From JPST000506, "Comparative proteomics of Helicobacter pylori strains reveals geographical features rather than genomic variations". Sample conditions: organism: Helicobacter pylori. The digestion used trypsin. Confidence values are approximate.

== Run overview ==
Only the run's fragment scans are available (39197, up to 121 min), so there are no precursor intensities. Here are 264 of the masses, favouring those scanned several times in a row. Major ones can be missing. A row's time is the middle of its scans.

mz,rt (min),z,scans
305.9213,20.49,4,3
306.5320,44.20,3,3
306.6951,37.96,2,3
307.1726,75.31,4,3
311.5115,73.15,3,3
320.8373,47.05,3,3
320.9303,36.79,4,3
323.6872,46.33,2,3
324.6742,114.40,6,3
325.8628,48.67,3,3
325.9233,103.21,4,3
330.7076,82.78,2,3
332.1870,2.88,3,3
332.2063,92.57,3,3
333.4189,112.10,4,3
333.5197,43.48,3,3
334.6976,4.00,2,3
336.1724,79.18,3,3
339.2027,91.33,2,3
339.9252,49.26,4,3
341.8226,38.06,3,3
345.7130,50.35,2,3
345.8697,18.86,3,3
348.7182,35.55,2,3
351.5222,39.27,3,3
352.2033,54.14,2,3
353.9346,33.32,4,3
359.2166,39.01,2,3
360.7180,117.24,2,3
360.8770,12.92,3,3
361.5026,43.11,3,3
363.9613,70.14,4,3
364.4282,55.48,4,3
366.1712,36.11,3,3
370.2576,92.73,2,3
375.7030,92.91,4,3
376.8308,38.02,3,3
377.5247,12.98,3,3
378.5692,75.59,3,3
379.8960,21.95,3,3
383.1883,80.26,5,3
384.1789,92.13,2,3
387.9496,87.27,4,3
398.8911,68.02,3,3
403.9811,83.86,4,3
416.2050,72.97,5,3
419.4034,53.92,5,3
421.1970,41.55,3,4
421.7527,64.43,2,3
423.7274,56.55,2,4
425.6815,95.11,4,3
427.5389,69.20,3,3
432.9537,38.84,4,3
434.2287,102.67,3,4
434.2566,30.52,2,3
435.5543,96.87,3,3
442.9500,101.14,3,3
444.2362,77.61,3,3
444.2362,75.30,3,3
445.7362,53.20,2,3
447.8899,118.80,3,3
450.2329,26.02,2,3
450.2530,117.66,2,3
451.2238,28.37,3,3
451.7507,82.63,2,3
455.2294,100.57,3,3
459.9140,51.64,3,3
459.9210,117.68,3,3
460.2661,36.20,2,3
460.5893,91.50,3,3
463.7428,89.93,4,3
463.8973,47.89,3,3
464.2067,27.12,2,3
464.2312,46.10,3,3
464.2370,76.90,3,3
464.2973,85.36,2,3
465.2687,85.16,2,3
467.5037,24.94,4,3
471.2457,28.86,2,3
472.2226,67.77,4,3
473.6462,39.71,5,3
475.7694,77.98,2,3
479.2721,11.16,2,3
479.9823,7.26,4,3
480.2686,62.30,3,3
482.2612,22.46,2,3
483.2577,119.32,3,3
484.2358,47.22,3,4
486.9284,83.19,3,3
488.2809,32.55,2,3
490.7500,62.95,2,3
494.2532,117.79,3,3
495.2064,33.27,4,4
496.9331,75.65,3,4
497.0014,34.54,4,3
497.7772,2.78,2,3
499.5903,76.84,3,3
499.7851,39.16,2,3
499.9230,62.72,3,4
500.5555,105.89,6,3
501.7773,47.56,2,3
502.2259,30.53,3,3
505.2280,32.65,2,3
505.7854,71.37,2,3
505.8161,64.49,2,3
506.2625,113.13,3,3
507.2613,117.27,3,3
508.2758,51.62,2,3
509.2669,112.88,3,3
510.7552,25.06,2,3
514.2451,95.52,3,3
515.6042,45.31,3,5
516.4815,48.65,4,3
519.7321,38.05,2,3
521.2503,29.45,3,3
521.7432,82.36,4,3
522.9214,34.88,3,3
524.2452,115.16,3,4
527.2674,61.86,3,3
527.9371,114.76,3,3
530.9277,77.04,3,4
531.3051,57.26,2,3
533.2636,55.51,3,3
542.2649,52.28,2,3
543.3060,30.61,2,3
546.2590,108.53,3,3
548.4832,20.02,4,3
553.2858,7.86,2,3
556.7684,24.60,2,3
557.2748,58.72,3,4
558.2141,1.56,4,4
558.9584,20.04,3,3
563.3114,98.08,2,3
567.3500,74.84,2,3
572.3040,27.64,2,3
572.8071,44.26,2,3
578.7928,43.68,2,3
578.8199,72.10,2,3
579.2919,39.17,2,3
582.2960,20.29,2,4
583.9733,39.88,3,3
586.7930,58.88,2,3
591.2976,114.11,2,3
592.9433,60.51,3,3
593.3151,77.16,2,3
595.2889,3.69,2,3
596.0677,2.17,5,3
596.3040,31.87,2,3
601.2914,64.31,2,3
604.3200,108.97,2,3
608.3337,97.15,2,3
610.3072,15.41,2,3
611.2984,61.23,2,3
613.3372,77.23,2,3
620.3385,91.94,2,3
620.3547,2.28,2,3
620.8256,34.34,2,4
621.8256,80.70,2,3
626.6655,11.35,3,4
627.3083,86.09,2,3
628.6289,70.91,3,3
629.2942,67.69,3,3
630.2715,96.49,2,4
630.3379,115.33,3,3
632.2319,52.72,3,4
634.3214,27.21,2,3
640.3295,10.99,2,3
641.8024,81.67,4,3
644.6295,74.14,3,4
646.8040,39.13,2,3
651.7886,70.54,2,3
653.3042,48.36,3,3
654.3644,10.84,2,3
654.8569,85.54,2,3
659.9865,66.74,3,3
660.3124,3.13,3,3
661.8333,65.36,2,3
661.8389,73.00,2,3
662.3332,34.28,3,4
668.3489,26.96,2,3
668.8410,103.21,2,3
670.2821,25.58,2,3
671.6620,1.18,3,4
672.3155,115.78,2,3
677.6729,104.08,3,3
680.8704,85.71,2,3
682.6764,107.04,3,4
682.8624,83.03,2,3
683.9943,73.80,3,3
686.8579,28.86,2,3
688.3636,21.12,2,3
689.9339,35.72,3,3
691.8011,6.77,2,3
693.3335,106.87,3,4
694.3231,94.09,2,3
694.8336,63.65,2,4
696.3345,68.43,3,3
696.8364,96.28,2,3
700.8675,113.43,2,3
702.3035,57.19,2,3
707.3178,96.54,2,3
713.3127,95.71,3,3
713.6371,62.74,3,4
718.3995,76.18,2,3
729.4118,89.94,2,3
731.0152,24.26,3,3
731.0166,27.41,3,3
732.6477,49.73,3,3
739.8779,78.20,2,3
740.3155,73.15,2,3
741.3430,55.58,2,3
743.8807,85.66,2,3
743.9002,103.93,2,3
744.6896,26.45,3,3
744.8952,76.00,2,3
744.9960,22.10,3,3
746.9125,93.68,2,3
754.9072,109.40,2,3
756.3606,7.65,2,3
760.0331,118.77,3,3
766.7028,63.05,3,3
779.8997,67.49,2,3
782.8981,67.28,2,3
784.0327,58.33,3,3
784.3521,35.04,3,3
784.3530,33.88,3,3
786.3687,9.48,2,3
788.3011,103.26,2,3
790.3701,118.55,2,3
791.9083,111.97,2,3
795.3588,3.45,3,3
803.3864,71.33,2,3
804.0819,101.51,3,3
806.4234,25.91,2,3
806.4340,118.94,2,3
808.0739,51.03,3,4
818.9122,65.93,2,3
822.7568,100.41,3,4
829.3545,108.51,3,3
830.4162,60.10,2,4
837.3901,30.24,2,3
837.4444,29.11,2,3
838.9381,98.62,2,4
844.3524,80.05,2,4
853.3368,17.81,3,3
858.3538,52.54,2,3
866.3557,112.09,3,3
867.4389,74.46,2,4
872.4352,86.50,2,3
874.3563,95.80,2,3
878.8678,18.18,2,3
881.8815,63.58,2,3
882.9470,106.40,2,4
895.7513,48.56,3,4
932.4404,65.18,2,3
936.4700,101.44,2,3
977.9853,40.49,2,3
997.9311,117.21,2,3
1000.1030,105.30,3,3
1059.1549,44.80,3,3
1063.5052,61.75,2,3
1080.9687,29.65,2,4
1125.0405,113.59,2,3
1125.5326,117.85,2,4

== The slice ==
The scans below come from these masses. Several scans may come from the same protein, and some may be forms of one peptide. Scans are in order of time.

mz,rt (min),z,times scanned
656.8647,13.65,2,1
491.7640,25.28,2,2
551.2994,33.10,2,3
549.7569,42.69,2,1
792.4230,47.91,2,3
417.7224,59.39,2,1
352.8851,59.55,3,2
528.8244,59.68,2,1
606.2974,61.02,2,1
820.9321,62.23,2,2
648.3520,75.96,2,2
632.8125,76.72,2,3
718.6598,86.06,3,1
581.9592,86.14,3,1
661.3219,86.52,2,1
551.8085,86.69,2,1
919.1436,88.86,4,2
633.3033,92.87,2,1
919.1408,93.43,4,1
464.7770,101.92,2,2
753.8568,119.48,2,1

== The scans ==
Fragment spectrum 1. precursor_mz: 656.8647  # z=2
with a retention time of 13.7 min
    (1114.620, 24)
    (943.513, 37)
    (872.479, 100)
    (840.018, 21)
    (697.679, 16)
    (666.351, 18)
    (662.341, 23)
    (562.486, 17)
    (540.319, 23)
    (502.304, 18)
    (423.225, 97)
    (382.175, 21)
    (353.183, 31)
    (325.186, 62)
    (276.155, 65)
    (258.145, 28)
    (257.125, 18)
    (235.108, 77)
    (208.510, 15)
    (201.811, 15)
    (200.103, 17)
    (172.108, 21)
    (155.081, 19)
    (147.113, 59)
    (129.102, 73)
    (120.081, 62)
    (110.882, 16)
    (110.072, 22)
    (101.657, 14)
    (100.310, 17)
Fragment assignments: y1-H2O 129.102, y1 147.113, a2 172.108, b2 200.103, b3 257.125, y2-H2O 258.145, y2 276.155, int. PLN 325.186, b4-NH3 353.183, y6 662.341, y8 872.479, y9 943.513
ID: QAGLAPLNSKGEK
P(correct): 99%

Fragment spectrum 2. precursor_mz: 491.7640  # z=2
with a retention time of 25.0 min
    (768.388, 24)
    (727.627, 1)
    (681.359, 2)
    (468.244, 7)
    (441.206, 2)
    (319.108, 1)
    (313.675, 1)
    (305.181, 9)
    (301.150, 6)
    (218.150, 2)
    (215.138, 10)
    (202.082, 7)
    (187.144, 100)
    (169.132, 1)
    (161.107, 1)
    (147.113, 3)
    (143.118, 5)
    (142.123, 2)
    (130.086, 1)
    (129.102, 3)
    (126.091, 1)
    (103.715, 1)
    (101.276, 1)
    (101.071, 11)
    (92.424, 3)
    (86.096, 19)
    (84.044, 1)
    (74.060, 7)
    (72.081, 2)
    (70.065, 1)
Fragment assignments: immonium V 72.081, a1 74.060, immonium L/I 86.096, y1-H2O 129.102, y1-NH3 130.086, y1 147.113, a2 187.144, int. SN 202.082, b2 215.138, y2 218.150, int. SNV 301.150, y3 305.181, y4 468.244, y6 681.359, y7 768.388
ID: TISNVYSAK
P(correct): 99%

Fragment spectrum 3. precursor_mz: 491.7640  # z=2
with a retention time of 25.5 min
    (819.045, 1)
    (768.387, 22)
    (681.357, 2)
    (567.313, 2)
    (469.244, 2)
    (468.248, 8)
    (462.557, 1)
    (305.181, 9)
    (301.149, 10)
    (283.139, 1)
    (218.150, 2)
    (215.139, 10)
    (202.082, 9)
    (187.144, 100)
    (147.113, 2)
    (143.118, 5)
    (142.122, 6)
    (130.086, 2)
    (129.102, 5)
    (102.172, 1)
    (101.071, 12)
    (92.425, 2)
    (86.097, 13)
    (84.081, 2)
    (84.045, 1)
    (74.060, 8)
The same precursor as scan 2. Recurring here: scan 2's b2, y1, y2, y3, y4, y6 and y7.
Fragment assignments: a1 74.060, immonium K-NH3 84.081, immonium L/I 86.097, y1-H2O 129.102, y1-NH3 130.086, y1 147.113, a2 187.144, int. SN 202.082, b2 215.139, y2 218.150, int. SNV-H2O 283.139, int. SNV 301.149, y3 305.181, y4 468.248, y5 567.313, y6 681.357, y7 768.387
ID: TISNVYSAK
P(correct): 99%

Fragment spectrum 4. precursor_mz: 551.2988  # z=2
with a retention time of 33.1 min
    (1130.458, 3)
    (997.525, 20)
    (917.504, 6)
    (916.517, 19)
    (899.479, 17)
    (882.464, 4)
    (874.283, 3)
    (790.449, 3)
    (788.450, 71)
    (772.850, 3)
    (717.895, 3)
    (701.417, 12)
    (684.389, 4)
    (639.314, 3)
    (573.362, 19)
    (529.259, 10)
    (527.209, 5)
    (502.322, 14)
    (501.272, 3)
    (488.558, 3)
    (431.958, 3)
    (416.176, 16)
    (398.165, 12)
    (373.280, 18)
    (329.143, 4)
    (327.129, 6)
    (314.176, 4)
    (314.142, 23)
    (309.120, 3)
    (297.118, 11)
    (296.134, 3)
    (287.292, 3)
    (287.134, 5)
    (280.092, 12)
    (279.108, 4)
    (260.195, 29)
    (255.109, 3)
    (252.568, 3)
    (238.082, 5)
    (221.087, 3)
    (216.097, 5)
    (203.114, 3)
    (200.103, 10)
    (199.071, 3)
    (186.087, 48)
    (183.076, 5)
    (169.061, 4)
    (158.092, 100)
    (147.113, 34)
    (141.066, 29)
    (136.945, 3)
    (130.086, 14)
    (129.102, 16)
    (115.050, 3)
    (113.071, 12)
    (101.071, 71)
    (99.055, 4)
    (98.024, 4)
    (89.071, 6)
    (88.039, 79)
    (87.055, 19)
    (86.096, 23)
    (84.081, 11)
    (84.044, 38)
Fragment assignments: immonium E-H2O 84.044, immonium K-NH3 84.081, immonium L/I 86.096, a1 87.055, immonium Q 101.071, y1-H2O 129.102, y1-NH3 130.086, y1 147.113, a2 158.092, b2-NH3 169.061, b2 186.087, int. AQ 200.103, int. QS 216.097, y2 260.195, int. AQS 287.134, b3-H2O 296.134, b3-NH3 297.118, b3 314.142, int. QAE 329.143, y3 373.280, int. SQAE 416.176, y4 502.322, y5 573.362, y6-NH3 684.389, y6 701.417, y7 788.450, y8-NH3 899.479, y8 916.517
ID: NAQSQAEILK
P(correct): 99%

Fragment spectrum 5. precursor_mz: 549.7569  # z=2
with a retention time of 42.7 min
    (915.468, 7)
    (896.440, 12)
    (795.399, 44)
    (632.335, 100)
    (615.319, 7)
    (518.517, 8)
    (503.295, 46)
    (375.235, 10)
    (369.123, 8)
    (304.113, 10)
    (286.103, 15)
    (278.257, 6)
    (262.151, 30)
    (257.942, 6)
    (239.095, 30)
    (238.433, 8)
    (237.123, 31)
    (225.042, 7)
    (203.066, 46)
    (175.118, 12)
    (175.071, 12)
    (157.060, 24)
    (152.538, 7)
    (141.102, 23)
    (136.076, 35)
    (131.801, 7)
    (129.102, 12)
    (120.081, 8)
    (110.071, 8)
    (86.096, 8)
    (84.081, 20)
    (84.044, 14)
Fragment assignments: immonium E-H2O 84.044, immonium L/I 86.096, immonium Y 136.076, a2 175.071, y1 175.118, b2 203.066, y2 262.151, b3-H2O 286.103, b3 304.113, y3 375.235, y4 503.295, y5 632.335, y6 795.399, y7 896.440
ID: SDTYEQLSR
P(correct): 99%

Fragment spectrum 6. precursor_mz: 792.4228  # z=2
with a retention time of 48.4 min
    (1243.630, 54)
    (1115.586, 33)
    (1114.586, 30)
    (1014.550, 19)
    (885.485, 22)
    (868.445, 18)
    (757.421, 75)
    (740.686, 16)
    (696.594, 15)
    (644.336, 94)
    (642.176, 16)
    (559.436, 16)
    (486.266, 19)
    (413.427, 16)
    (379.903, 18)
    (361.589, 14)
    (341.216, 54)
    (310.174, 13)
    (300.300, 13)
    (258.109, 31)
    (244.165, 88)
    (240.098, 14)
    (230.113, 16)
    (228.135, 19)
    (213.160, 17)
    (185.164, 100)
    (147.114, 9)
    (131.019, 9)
Fragment assignments: y1 147.114, a2 185.164, b2 213.160, int. VQ 228.135, int. TQ 230.113, int. QE-H2O 240.098, y2 244.165, int. QE 258.109, b3 341.216, y4 486.266, y6 644.336, y7 757.421, y8-NH3 868.445, y8 885.485, y10 1114.586, y10 isotope 1115.586, y11 1243.630
ID: IVQETQQLSANQPK
P(correct): 99%

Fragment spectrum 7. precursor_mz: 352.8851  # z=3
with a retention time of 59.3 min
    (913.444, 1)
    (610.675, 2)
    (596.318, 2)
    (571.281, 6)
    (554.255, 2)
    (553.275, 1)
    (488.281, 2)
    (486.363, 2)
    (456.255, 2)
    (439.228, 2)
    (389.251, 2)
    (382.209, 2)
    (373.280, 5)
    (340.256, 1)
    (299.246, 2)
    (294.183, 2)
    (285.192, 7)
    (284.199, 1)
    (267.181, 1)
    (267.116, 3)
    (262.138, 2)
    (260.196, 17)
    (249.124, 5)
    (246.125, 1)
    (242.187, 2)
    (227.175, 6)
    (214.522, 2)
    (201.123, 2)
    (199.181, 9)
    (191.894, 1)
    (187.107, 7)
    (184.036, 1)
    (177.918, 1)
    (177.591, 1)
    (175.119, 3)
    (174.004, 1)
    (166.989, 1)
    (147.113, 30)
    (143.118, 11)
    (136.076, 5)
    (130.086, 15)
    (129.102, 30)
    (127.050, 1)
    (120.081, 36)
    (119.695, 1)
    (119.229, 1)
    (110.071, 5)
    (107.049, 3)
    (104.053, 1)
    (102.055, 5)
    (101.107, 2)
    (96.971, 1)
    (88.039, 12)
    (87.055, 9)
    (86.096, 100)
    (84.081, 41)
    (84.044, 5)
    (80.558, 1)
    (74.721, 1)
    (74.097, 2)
Fragment assignments: immonium K-NH3 84.081, immonium L/I 86.096, immonium N 87.055, immonium D 88.039, a1 101.107, y1-H2O 129.102, y1-NH3 130.086, y1 147.113, int. LI-CO 199.181, int. LI 227.175, y2-H2O 242.187, y2 260.196, b3-H2O 267.181, b3 285.192, int. LII 340.256, y3 373.280, b4-NH3 382.209, b5-NH3 439.228, b5 456.255, y4 486.363, b6-H2O 553.275, b6-NH3 554.255, b6 571.281
ID: KGVNGDLIIK
P(correct): 99%

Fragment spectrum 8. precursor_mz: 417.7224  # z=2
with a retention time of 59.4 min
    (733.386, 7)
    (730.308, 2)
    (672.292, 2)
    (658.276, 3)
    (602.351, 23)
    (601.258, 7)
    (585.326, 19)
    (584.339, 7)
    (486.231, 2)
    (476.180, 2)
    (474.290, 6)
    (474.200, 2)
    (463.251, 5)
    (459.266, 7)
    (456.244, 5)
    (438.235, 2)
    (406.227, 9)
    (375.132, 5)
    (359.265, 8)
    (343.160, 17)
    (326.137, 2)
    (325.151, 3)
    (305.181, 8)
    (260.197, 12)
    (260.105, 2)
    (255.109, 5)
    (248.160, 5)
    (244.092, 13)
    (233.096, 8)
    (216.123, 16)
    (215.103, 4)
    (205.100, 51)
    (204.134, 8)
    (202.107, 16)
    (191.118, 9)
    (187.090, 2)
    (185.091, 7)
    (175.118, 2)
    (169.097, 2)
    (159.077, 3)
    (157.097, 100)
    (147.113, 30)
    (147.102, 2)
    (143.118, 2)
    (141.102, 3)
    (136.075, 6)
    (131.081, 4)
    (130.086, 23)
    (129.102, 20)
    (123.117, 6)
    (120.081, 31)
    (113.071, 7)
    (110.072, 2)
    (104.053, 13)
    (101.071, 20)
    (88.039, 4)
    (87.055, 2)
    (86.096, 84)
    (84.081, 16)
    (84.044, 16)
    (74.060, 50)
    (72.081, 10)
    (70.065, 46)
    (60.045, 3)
Fragment assignments: immonium V 72.081, a1 74.060, immonium Q-NH3 84.044, immonium K-NH3 84.081, immonium L/I 86.096, immonium D 88.039, immonium Q 101.071, immonium M 104.053, y1-H2O 129.102, y1-NH3 130.086, y1 147.113, a2 205.100, int. DV 215.103, b2 233.096, int. QD 244.092, int. MQ 260.105, y2 260.197, int. QDV 343.160, y3 359.265, int. MQD 375.132, int. QDVL 456.244, int. MQDV 474.200, y4 474.290, b4 476.180, y5-H2O 584.339, y5-NH3 585.326, y5 602.351, y6 733.386
ID: TMQDVLK
P(correct): 99%

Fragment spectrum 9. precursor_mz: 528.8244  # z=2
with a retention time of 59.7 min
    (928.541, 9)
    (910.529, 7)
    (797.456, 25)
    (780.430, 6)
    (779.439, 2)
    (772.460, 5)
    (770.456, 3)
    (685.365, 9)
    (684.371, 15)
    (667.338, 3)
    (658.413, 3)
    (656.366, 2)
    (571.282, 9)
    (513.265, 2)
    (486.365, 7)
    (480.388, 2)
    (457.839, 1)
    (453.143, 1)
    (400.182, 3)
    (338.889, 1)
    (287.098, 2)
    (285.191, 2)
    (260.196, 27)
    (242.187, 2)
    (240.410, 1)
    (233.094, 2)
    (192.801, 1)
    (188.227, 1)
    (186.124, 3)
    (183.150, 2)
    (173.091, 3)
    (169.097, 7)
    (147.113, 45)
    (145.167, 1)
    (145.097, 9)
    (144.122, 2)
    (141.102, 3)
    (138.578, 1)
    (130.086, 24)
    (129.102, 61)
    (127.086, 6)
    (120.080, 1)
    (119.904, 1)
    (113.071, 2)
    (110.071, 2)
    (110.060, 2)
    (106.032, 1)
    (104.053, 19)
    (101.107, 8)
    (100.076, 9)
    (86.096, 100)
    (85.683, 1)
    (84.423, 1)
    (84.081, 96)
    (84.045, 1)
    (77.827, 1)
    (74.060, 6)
The same neutral mass as scan 7, in a different charge state and at about the same time. Recurring here: that scan's b3, b6, y1, y2 and y4.
Fragment assignments: immonium K-NH3 84.081, immonium L/I 86.096, a1 101.107, y1-H2O 129.102, y1-NH3 130.086, y1 147.113, b2-NH3 169.097, b2 186.124, y2-H2O 242.187, y2 260.196, b3 285.191, int. NGD 287.098, int. NGDL 400.182, y4 486.365, b6 571.282, y6 658.413, b7-NH3 667.338, b7 684.371, y7 772.460, b8-H2O 779.439, b8-NH3 780.430, b8 797.456, b9 910.529, y9 928.541
ID: KGVNGDLIIK
P(correct): 99%

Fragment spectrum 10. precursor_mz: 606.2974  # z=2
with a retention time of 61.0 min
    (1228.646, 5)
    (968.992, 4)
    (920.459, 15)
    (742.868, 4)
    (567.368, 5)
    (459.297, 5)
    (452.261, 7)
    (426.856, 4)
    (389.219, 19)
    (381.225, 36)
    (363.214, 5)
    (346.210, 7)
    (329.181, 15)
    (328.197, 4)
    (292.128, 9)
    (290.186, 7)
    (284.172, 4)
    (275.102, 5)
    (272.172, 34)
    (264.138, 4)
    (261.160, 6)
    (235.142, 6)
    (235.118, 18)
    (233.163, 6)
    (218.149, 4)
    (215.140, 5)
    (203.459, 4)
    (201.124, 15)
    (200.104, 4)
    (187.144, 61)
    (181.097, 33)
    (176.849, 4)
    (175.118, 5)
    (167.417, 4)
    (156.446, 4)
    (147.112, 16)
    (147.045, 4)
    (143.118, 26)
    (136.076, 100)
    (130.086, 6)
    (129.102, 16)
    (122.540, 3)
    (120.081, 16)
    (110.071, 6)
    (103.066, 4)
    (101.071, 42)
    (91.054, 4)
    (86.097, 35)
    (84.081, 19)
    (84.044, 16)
Fragment assignments: immonium Q-NH3 84.044, immonium K-NH3 84.081, immonium Q 101.071, immonium H 110.071, immonium F 120.081, y1-H2O 129.102, y1-NH3 130.086, immonium Y 136.076, y1 147.112, a2 264.138, b2-NH3 275.102, y2 284.172, b2 292.128, y3-H2O 363.214, y3 381.225, y4 452.261, y8 920.459
ID: YQTGFYAPHK
P(correct): 98%

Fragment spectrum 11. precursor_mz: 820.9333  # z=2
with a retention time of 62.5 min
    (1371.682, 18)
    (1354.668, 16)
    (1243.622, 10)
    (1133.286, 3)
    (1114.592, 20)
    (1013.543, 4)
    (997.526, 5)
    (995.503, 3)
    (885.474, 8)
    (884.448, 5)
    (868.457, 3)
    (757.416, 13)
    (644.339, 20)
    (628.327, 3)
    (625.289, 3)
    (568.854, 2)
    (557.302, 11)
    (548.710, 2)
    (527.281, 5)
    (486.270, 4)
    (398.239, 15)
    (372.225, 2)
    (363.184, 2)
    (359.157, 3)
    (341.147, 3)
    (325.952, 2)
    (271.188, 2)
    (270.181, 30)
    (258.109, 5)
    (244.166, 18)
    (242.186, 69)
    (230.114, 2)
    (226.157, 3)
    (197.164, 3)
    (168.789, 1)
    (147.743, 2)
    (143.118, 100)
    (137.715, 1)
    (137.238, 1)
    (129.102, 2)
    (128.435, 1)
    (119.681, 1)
Relative to scan 6, this peptide measures about 57.02 Da heavier. The peaks in common include scan 6's y2, y4, y6, y7, y8, y10 and y11. Shifted by that mass: that scan's b2 to 270.181, b3 to 398.239.
Fragment assignments: y1-H2O 129.102, a1 143.118, y2-H2O 226.157, int. TQ 230.114, a2 242.186, y2 244.166, int. QE 258.109, b2 270.181, int. QET-H2O 341.147, int. QET 359.157, y3 372.225, b3 398.239, y4 486.270, b4 527.281, y5 557.302, b5 628.327, y6 644.339, y7 757.416, y8-NH3 868.457, b7 884.448, y8 885.474, b8 997.526, y9 1013.543, y10 1114.592, y11 1243.622, y12-NH3 1354.668, y12 1371.682
ID: (+57.02)-IVQETQQLSANQPK
P(correct): 65%

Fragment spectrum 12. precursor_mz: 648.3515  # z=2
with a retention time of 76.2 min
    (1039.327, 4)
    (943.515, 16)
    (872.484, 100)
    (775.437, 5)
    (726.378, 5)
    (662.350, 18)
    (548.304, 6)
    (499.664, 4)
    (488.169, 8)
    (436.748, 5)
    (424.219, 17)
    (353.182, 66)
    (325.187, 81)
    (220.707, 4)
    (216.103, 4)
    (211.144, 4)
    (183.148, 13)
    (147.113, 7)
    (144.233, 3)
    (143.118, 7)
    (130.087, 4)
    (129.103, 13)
Against scan 1, this peptide measures about 17.03 Da lighter. The peaks in common include scan 1's y1, y6, y8 and y9.
Fragment assignments: y1-H2O 129.103, y1-NH3 130.087, y1 147.113, int. PL-CO 183.148, int. PL 211.144, a4 325.187, b4 353.182, b5 424.219, y8++ 436.748, y5 548.304, y6 662.350, y7 775.437, y8 872.484, y9 943.515
ID: (-17.03)-QAGLAPLNSKGEK
P(correct): 99%

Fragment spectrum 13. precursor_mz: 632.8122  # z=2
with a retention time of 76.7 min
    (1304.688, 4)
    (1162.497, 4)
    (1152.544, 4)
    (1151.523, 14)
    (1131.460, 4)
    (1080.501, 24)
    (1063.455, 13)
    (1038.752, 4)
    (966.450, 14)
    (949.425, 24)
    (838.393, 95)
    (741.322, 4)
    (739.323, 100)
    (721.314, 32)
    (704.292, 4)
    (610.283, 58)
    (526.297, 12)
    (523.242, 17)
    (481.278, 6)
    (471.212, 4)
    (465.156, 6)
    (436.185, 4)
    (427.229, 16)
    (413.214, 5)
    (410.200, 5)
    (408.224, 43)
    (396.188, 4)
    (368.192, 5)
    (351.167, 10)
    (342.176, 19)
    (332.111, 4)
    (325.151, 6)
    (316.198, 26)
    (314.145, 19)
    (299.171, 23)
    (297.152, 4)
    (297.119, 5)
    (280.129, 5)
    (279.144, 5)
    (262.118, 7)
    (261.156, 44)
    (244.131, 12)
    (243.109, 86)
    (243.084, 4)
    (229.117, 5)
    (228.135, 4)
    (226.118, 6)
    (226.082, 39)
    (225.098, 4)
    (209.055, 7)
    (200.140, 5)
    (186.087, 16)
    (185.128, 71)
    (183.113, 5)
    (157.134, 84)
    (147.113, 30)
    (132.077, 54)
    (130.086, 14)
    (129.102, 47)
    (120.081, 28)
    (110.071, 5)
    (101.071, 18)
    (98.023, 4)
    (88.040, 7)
Fragment assignments: immonium D 88.040, immonium Q 101.071, immonium F 120.081, y1-H2O 129.102, y1-NH3 130.086, y1 147.113, a2 157.134, b2 185.128, int. AN 186.087, int. QV-CO 200.140, int. QV 228.135, int. VE 229.117, int. NQ 243.109, y2-NH3 244.131, y2 261.156, int. FN 262.118, b3 299.171, int. ANQ 314.145, int. ESD 332.111, int. NQV 342.176, y3 408.224, b4-NH3 410.200, int. ANQV 413.214, b4 427.229, b5 526.297, y5 610.283, y6-H2O 721.314, y6 739.323, y7 838.393, y8-NH3 949.425, y8 966.450, y9 1080.501, y10 1151.523
ID: LANQVESDFNK
P(correct): 99%

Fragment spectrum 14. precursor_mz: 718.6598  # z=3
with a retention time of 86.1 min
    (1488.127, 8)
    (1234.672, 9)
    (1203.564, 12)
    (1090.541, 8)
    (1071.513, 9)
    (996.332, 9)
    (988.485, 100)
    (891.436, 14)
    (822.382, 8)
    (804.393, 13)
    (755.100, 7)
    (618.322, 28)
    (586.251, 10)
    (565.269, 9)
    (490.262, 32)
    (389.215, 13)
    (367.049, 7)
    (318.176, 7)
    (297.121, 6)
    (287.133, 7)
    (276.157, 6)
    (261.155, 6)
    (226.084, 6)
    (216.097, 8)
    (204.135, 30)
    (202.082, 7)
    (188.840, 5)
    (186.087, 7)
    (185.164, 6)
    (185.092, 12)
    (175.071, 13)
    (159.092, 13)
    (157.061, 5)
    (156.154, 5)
Fragment assignments: b2-H2O 157.061, immonium W 159.092, b2 175.071, int. PS 185.092, int. AGG 186.087, int. NS 202.082, y2 204.135, int. TN 216.097, y3 261.155, int. TAGG 287.133, y4 318.176, y5 389.215, y6 490.262, y7 618.322, y8 804.393, y9 891.436, y10 988.485, y11-H2O 1071.513, y12 1203.564
ID: SSSGNSGTATTNTPSWQTAGGGK
P(correct): 99%

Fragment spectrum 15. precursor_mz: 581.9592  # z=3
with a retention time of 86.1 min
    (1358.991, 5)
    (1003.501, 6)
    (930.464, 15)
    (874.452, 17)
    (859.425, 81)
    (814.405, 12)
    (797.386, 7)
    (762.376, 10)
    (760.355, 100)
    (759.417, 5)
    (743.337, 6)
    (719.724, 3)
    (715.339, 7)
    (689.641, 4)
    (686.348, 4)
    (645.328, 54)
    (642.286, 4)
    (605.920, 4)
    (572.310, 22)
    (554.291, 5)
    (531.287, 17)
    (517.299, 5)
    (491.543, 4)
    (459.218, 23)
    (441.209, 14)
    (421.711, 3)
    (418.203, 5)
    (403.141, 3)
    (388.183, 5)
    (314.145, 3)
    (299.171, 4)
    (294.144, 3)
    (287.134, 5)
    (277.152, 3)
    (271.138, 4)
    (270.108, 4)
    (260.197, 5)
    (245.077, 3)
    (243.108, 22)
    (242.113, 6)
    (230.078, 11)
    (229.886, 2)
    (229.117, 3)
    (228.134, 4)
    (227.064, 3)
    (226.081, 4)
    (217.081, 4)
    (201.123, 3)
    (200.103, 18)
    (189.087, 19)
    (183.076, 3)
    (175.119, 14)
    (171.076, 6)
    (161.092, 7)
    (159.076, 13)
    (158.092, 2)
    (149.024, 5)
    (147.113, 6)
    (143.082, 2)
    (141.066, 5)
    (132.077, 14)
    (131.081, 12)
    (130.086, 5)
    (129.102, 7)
Fragment assignments: int. SA-CO 131.081, int. SA-H2O 141.066, y1-NH3 158.092, int. SA 159.076, a2 161.092, b2-H2O 171.076, y1 175.119, b2 189.087, int. AQ 200.103, int. IN 228.134, int. N(+0.98)N 230.078, b3-H2O 242.113, int. NQ 243.108, int. AQA 271.138, y2-NH3 287.134, int. AIN 299.171, int. NQA 314.145, b4 388.183, y3 418.203, y7-NH3++ 421.711, b5-H2O 441.209, b5 459.218, y4 531.287, b6-H2O 554.291, b6 572.310, y5 645.328, b7 686.348, y6-NH3 743.337, y6 760.355, b8-NH3 797.386, b8 814.405, y7 859.425, y8 930.464
ID: TSAQAINQAVN(+0.98)NLNER
P(correct): 95%

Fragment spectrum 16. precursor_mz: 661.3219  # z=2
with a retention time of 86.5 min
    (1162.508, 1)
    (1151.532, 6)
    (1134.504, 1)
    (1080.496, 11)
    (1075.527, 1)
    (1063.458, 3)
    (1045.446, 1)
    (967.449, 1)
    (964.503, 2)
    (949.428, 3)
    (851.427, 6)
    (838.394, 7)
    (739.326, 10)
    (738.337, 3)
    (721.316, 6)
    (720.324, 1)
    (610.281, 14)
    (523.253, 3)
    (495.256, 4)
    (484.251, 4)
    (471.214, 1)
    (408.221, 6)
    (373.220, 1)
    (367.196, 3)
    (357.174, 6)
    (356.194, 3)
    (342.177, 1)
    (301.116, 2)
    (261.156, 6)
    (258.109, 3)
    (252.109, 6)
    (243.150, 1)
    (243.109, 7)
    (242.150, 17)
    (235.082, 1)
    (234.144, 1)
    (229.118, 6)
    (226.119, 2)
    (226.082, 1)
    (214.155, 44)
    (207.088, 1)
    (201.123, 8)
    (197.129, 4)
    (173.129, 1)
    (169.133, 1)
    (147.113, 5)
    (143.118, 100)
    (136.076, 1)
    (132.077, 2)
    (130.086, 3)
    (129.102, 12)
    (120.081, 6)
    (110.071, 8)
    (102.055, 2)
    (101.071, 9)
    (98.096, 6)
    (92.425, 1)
Against scan 13, this peptide measures about 57.02 Da heavier. The peaks in common include scan 13's y1, y2, y3, y5, y6, y7, y9 and y10. Moved by the same mass: scan 13's b2 to 242.150, b3 to 356.194, b4 to 484.251.
Fragment assignments: immonium Q 101.071, immonium E 102.055, immonium F 120.081, y1-H2O 129.102, y1-NH3 130.086, a1 143.118, y1 147.113, int. VE-CO 201.123, a2 214.155, int. VE 229.118, b2 242.150, int. NQ 243.109, b2 isotope 243.150, y2 261.156, int. NQV 342.177, b3 356.194, int. QVE 357.174, y3 408.221, b4 484.251, y4 523.253, y5 610.281, y6-H2O 721.316, y6 739.326, y7 838.394, y8-NH3 949.428, y9 1080.496, y10-NH3 1134.504, y10 1151.532
ID: (+57.02)-LANQVESDFNK
P(correct): 85%

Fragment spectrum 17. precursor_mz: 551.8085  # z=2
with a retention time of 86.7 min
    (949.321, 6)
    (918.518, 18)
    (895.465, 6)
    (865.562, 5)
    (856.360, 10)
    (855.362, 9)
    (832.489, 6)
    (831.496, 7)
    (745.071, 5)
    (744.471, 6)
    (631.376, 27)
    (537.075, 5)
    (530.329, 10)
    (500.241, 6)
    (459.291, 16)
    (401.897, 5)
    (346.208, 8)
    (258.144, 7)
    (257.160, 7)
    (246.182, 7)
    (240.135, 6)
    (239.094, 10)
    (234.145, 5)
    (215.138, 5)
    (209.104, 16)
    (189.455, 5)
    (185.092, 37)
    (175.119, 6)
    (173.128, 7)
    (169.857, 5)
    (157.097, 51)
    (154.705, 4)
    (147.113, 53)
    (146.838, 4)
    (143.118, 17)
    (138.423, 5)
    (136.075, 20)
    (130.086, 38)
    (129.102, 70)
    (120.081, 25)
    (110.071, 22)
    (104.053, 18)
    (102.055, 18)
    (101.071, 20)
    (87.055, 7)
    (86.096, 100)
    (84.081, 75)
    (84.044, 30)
Fragment assignments: immonium Q-NH3 84.044, immonium K-NH3 84.081, immonium L/I 86.096, immonium Q 101.071, y1-H2O 129.102, y1-NH3 130.086, y1 147.113, a2 157.097, b2 185.092, int. LT 215.138, y5-NH3++ 257.160, y2-NH3 258.144, y3 346.208, y4 459.291, y5 530.329, y6 631.376, y7 744.471, y8 831.496, y9 918.518
ID: SPSSLTALAQK
P(correct): 99%

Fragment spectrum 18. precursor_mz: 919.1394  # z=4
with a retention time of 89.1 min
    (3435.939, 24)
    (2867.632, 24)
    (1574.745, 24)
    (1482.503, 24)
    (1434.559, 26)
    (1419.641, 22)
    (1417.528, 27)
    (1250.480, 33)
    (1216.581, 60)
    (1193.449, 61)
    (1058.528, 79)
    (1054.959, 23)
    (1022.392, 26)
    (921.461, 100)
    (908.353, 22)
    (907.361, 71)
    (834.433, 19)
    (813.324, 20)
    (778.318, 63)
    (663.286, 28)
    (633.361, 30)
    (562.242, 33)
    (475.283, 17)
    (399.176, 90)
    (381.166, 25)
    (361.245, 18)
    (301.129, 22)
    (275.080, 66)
Fragment assignments: int. NC(+57.02) 275.080, int. HY 301.129, y3 361.245, b3-H2O 381.166, b3 399.176, y4 475.283, b4 562.242, y6 633.361, b5 663.286, b6 778.318, y8 834.433, b7 907.361, y9 921.461, y21++ 1054.959, y10 1058.528, y12 1216.581, b13-NH3 1434.559
ID: NFHYTDENGNGTTINC(+57.02)GGSTNSDGTHSSNGTNTLK via the M+1 peak
P(correct): 45%
Competing matches: DFHYTDENGNGTTINC(+57.02)GGSTNSN(+0.98)GTHSSNGTNTLK (confidence 35%)

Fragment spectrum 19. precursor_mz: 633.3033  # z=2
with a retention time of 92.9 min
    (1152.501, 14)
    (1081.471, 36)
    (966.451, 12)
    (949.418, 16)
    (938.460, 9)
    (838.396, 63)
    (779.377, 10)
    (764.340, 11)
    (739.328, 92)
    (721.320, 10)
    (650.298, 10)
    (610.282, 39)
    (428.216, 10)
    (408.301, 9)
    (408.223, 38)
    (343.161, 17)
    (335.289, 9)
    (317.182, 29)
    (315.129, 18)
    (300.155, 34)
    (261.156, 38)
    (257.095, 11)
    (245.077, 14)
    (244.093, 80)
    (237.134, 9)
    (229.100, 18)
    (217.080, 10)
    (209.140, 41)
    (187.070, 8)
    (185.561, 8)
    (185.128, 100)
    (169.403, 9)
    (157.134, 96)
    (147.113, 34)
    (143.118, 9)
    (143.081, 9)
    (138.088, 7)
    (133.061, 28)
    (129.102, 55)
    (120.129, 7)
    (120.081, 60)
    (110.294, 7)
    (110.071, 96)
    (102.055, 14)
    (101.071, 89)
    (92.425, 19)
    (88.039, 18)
Relative to scan 13, this peptide measures about 0.98 Da heavier. The peaks in common include scan 13's b2, y1, y2, y3, y5, y6, y7 and y8. Shifted by that mass: that scan's b3 to 300.155, b4 to 428.216, y9 to 1081.471.
Fragment assignments: immonium D 88.039, immonium Q 101.071, immonium E 102.055, immonium F 120.081, y1-H2O 129.102, y1 147.113, a2 157.134, b2 185.128, int. AN(+0.98) 187.070, int. ES 217.080, int. N(+0.98)Q 244.093, y2 261.156, b3 300.155, int. AN(+0.98)Q 315.129, int. N(+0.98)QV 343.161, y3 408.223, b4 428.216, y5 610.282, y6-H2O 721.320, y6 739.328, y7 838.396, y8-NH3 949.418, y8 966.451, y9 1081.471
ID: LAN(+0.98)QVESDFNK
P(correct): 99%

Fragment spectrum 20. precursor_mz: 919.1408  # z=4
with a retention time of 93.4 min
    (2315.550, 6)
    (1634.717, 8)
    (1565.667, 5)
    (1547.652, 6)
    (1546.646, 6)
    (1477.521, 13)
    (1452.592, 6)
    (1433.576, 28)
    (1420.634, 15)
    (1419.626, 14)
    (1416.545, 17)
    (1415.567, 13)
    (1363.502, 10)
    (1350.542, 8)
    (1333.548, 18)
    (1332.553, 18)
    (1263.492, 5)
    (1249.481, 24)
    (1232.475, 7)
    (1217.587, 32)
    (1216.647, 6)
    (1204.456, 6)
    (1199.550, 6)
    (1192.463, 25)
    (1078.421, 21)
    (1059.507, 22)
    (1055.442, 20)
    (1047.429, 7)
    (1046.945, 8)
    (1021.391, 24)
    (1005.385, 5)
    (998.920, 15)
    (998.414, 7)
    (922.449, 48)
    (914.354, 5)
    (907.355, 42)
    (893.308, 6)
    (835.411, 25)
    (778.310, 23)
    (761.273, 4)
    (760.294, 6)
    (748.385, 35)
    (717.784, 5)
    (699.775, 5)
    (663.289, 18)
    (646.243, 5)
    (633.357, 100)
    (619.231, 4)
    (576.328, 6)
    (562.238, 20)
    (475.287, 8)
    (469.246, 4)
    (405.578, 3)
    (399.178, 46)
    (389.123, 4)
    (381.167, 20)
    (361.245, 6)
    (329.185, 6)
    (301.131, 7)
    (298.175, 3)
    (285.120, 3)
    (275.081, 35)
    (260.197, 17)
Fragment assignments: y2 260.197, int. NC(+57.02) 275.081, int. HY 301.131, y3 361.245, b3-H2O 381.167, int. NC(+57.02)GG 389.123, b3 399.178, y4 475.287, b4 562.238, y5 576.328, y6 633.357, b5 663.289, b13-NH3++ 717.784, b6-H2O 760.294, b6 778.310, b7 907.355, b8 1021.391, b9 1078.421, b10 1192.463, y12-NH3 1199.550, b11-NH3 1232.475, b11 1249.481, b12 1350.542, b13-H2O 1433.576, b14-H2O 1546.646, b14-NH3 1547.652
ID: NFHYTDENGNGTTINC(+57.02)GGSTNSDGTHSSNGTNTLK via the M+1 peak
P(correct): 90%

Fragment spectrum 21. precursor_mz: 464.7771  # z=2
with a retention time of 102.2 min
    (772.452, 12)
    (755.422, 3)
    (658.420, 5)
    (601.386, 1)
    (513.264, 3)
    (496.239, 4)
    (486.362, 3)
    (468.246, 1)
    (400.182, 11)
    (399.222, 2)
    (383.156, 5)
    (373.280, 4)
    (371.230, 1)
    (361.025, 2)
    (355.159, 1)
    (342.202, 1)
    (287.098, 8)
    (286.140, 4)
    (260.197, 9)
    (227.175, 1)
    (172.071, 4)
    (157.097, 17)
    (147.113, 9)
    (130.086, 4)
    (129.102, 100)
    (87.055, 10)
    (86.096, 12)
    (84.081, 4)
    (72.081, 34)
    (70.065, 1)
Against scan 7, this peptide measures about 128.09 Da lighter. Shared peaks include that scan's y1, y2, y3 and y4. Shifted by that mass: scan 7's b3 to 157.097 (b2 here).
Fragment assignments: immonium V 72.081, immonium K-NH3 84.081, immonium L/I 86.096, immonium N 87.055, a2 129.102, y1-NH3 130.086, y1 147.113, b2 157.097, int. NG 172.071, int. LI 227.175, y2 260.197, int. GDL 286.140, int. NGD 287.098, int. DLI 342.202, y3 373.280, int. GDLI 399.222, int. NGDL 400.182, y4 486.362, y5 601.386, y6 658.420, y7-NH3 755.422, y7 772.452
ID: GVNGDLIIK
P(correct): 99%

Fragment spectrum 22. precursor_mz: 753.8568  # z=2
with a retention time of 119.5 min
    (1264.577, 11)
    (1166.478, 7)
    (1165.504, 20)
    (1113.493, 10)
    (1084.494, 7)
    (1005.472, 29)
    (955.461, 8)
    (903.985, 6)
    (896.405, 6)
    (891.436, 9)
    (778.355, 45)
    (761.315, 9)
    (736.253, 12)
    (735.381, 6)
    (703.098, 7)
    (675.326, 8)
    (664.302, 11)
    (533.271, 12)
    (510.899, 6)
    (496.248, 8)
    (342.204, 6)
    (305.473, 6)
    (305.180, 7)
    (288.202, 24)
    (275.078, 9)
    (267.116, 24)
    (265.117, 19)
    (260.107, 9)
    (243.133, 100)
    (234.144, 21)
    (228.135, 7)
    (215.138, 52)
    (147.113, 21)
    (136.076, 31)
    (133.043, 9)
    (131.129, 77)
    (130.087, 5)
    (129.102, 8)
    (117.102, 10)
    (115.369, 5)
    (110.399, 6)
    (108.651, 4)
Fragment assignments: y1-H2O 129.102, y1-NH3 130.087, immonium C(cam) 133.043, y1 147.113, a2 215.138, int. NI 228.135, y2 234.144, b2 243.133, int. VC(+57.02) 260.107, int. C(+57.02)N 275.078, y3 305.180, b3 342.204, y5 533.271, y6 664.302, y7-NH3 761.315, y7 778.355, y8 891.436, y9 1005.472, y10 1165.504, y11 1264.577
ID: LEVC(+57.02)NINMNNASK
P(correct): 99%

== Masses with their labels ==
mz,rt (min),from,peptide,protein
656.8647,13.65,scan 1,QAGLAPLNSKGEK,hopQ
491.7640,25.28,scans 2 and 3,TISNVYSAK,a variant or close relative of hopQ
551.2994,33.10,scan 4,NAQSQAEILK,hopQ
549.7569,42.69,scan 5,SDTYEQLSR,hopQ
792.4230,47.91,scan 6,IVQETQQLSANQPK,hopQ
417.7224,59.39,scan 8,TMQDVLK,luxS
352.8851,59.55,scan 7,KGVNGDLIIK,a variant or close relative of luxS
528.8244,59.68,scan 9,KGVNGDLIIK,a variant or close relative of luxS
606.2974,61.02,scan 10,YQTGFYAPHK,Aminotransferase class V-fold PLP-dependent enzyme (A0A7K1P104)
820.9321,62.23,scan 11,(+57.02)-IVQETQQLSANQPK (uncertain),"hopQ, if the peptide is right"
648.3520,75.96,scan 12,(-17.03)-QAGLAPLNSKGEK,hopQ
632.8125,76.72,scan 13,LANQVESDFNK,a variant or close relative of hopQ
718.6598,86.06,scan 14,SSSGNSGTATTNTPSWQTAGGGK,a variant or close relative of hopQ
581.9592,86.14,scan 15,TSAQAINQAVN(+0.98)NLNER,hopQ
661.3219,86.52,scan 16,(+57.02)-LANQVESDFNK,a variant or close relative of hopQ
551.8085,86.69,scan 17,SPSSLTALAQK,hopQ
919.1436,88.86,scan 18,NFHYTDENGNGTTINC(+57.02)GGSTNSDGTHSSNGTNTLK via the M+1 peak (only a guess),-
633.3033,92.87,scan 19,LAN(+0.98)QVESDFNK,a variant or close relative of hopQ
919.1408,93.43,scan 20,NFHYTDENGNGTTINC(+57.02)GGSTNSDGTHSSNGTNTLK via the M+1 peak,-
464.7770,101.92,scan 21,GVNGDLIIK,a variant or close relative of luxS
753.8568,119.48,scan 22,LEVC(+57.02)NINMNNASK,ABC transporter ATP-binding protein (A0AAW9KD54)

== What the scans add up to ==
- Scans 1, 2, 3, 4, 5, 6, 12, 13, 14, 15, 16, 17 and 19: 9 peptides of HopQ (hopQ, Q3KRX1) or of its close relatives. Scan 11 may belong here too.
- Scans 7, 8, 9 and 21: 3 peptides of S-ribosylhomocysteine lyase (luxS, O24931) or of its close relatives.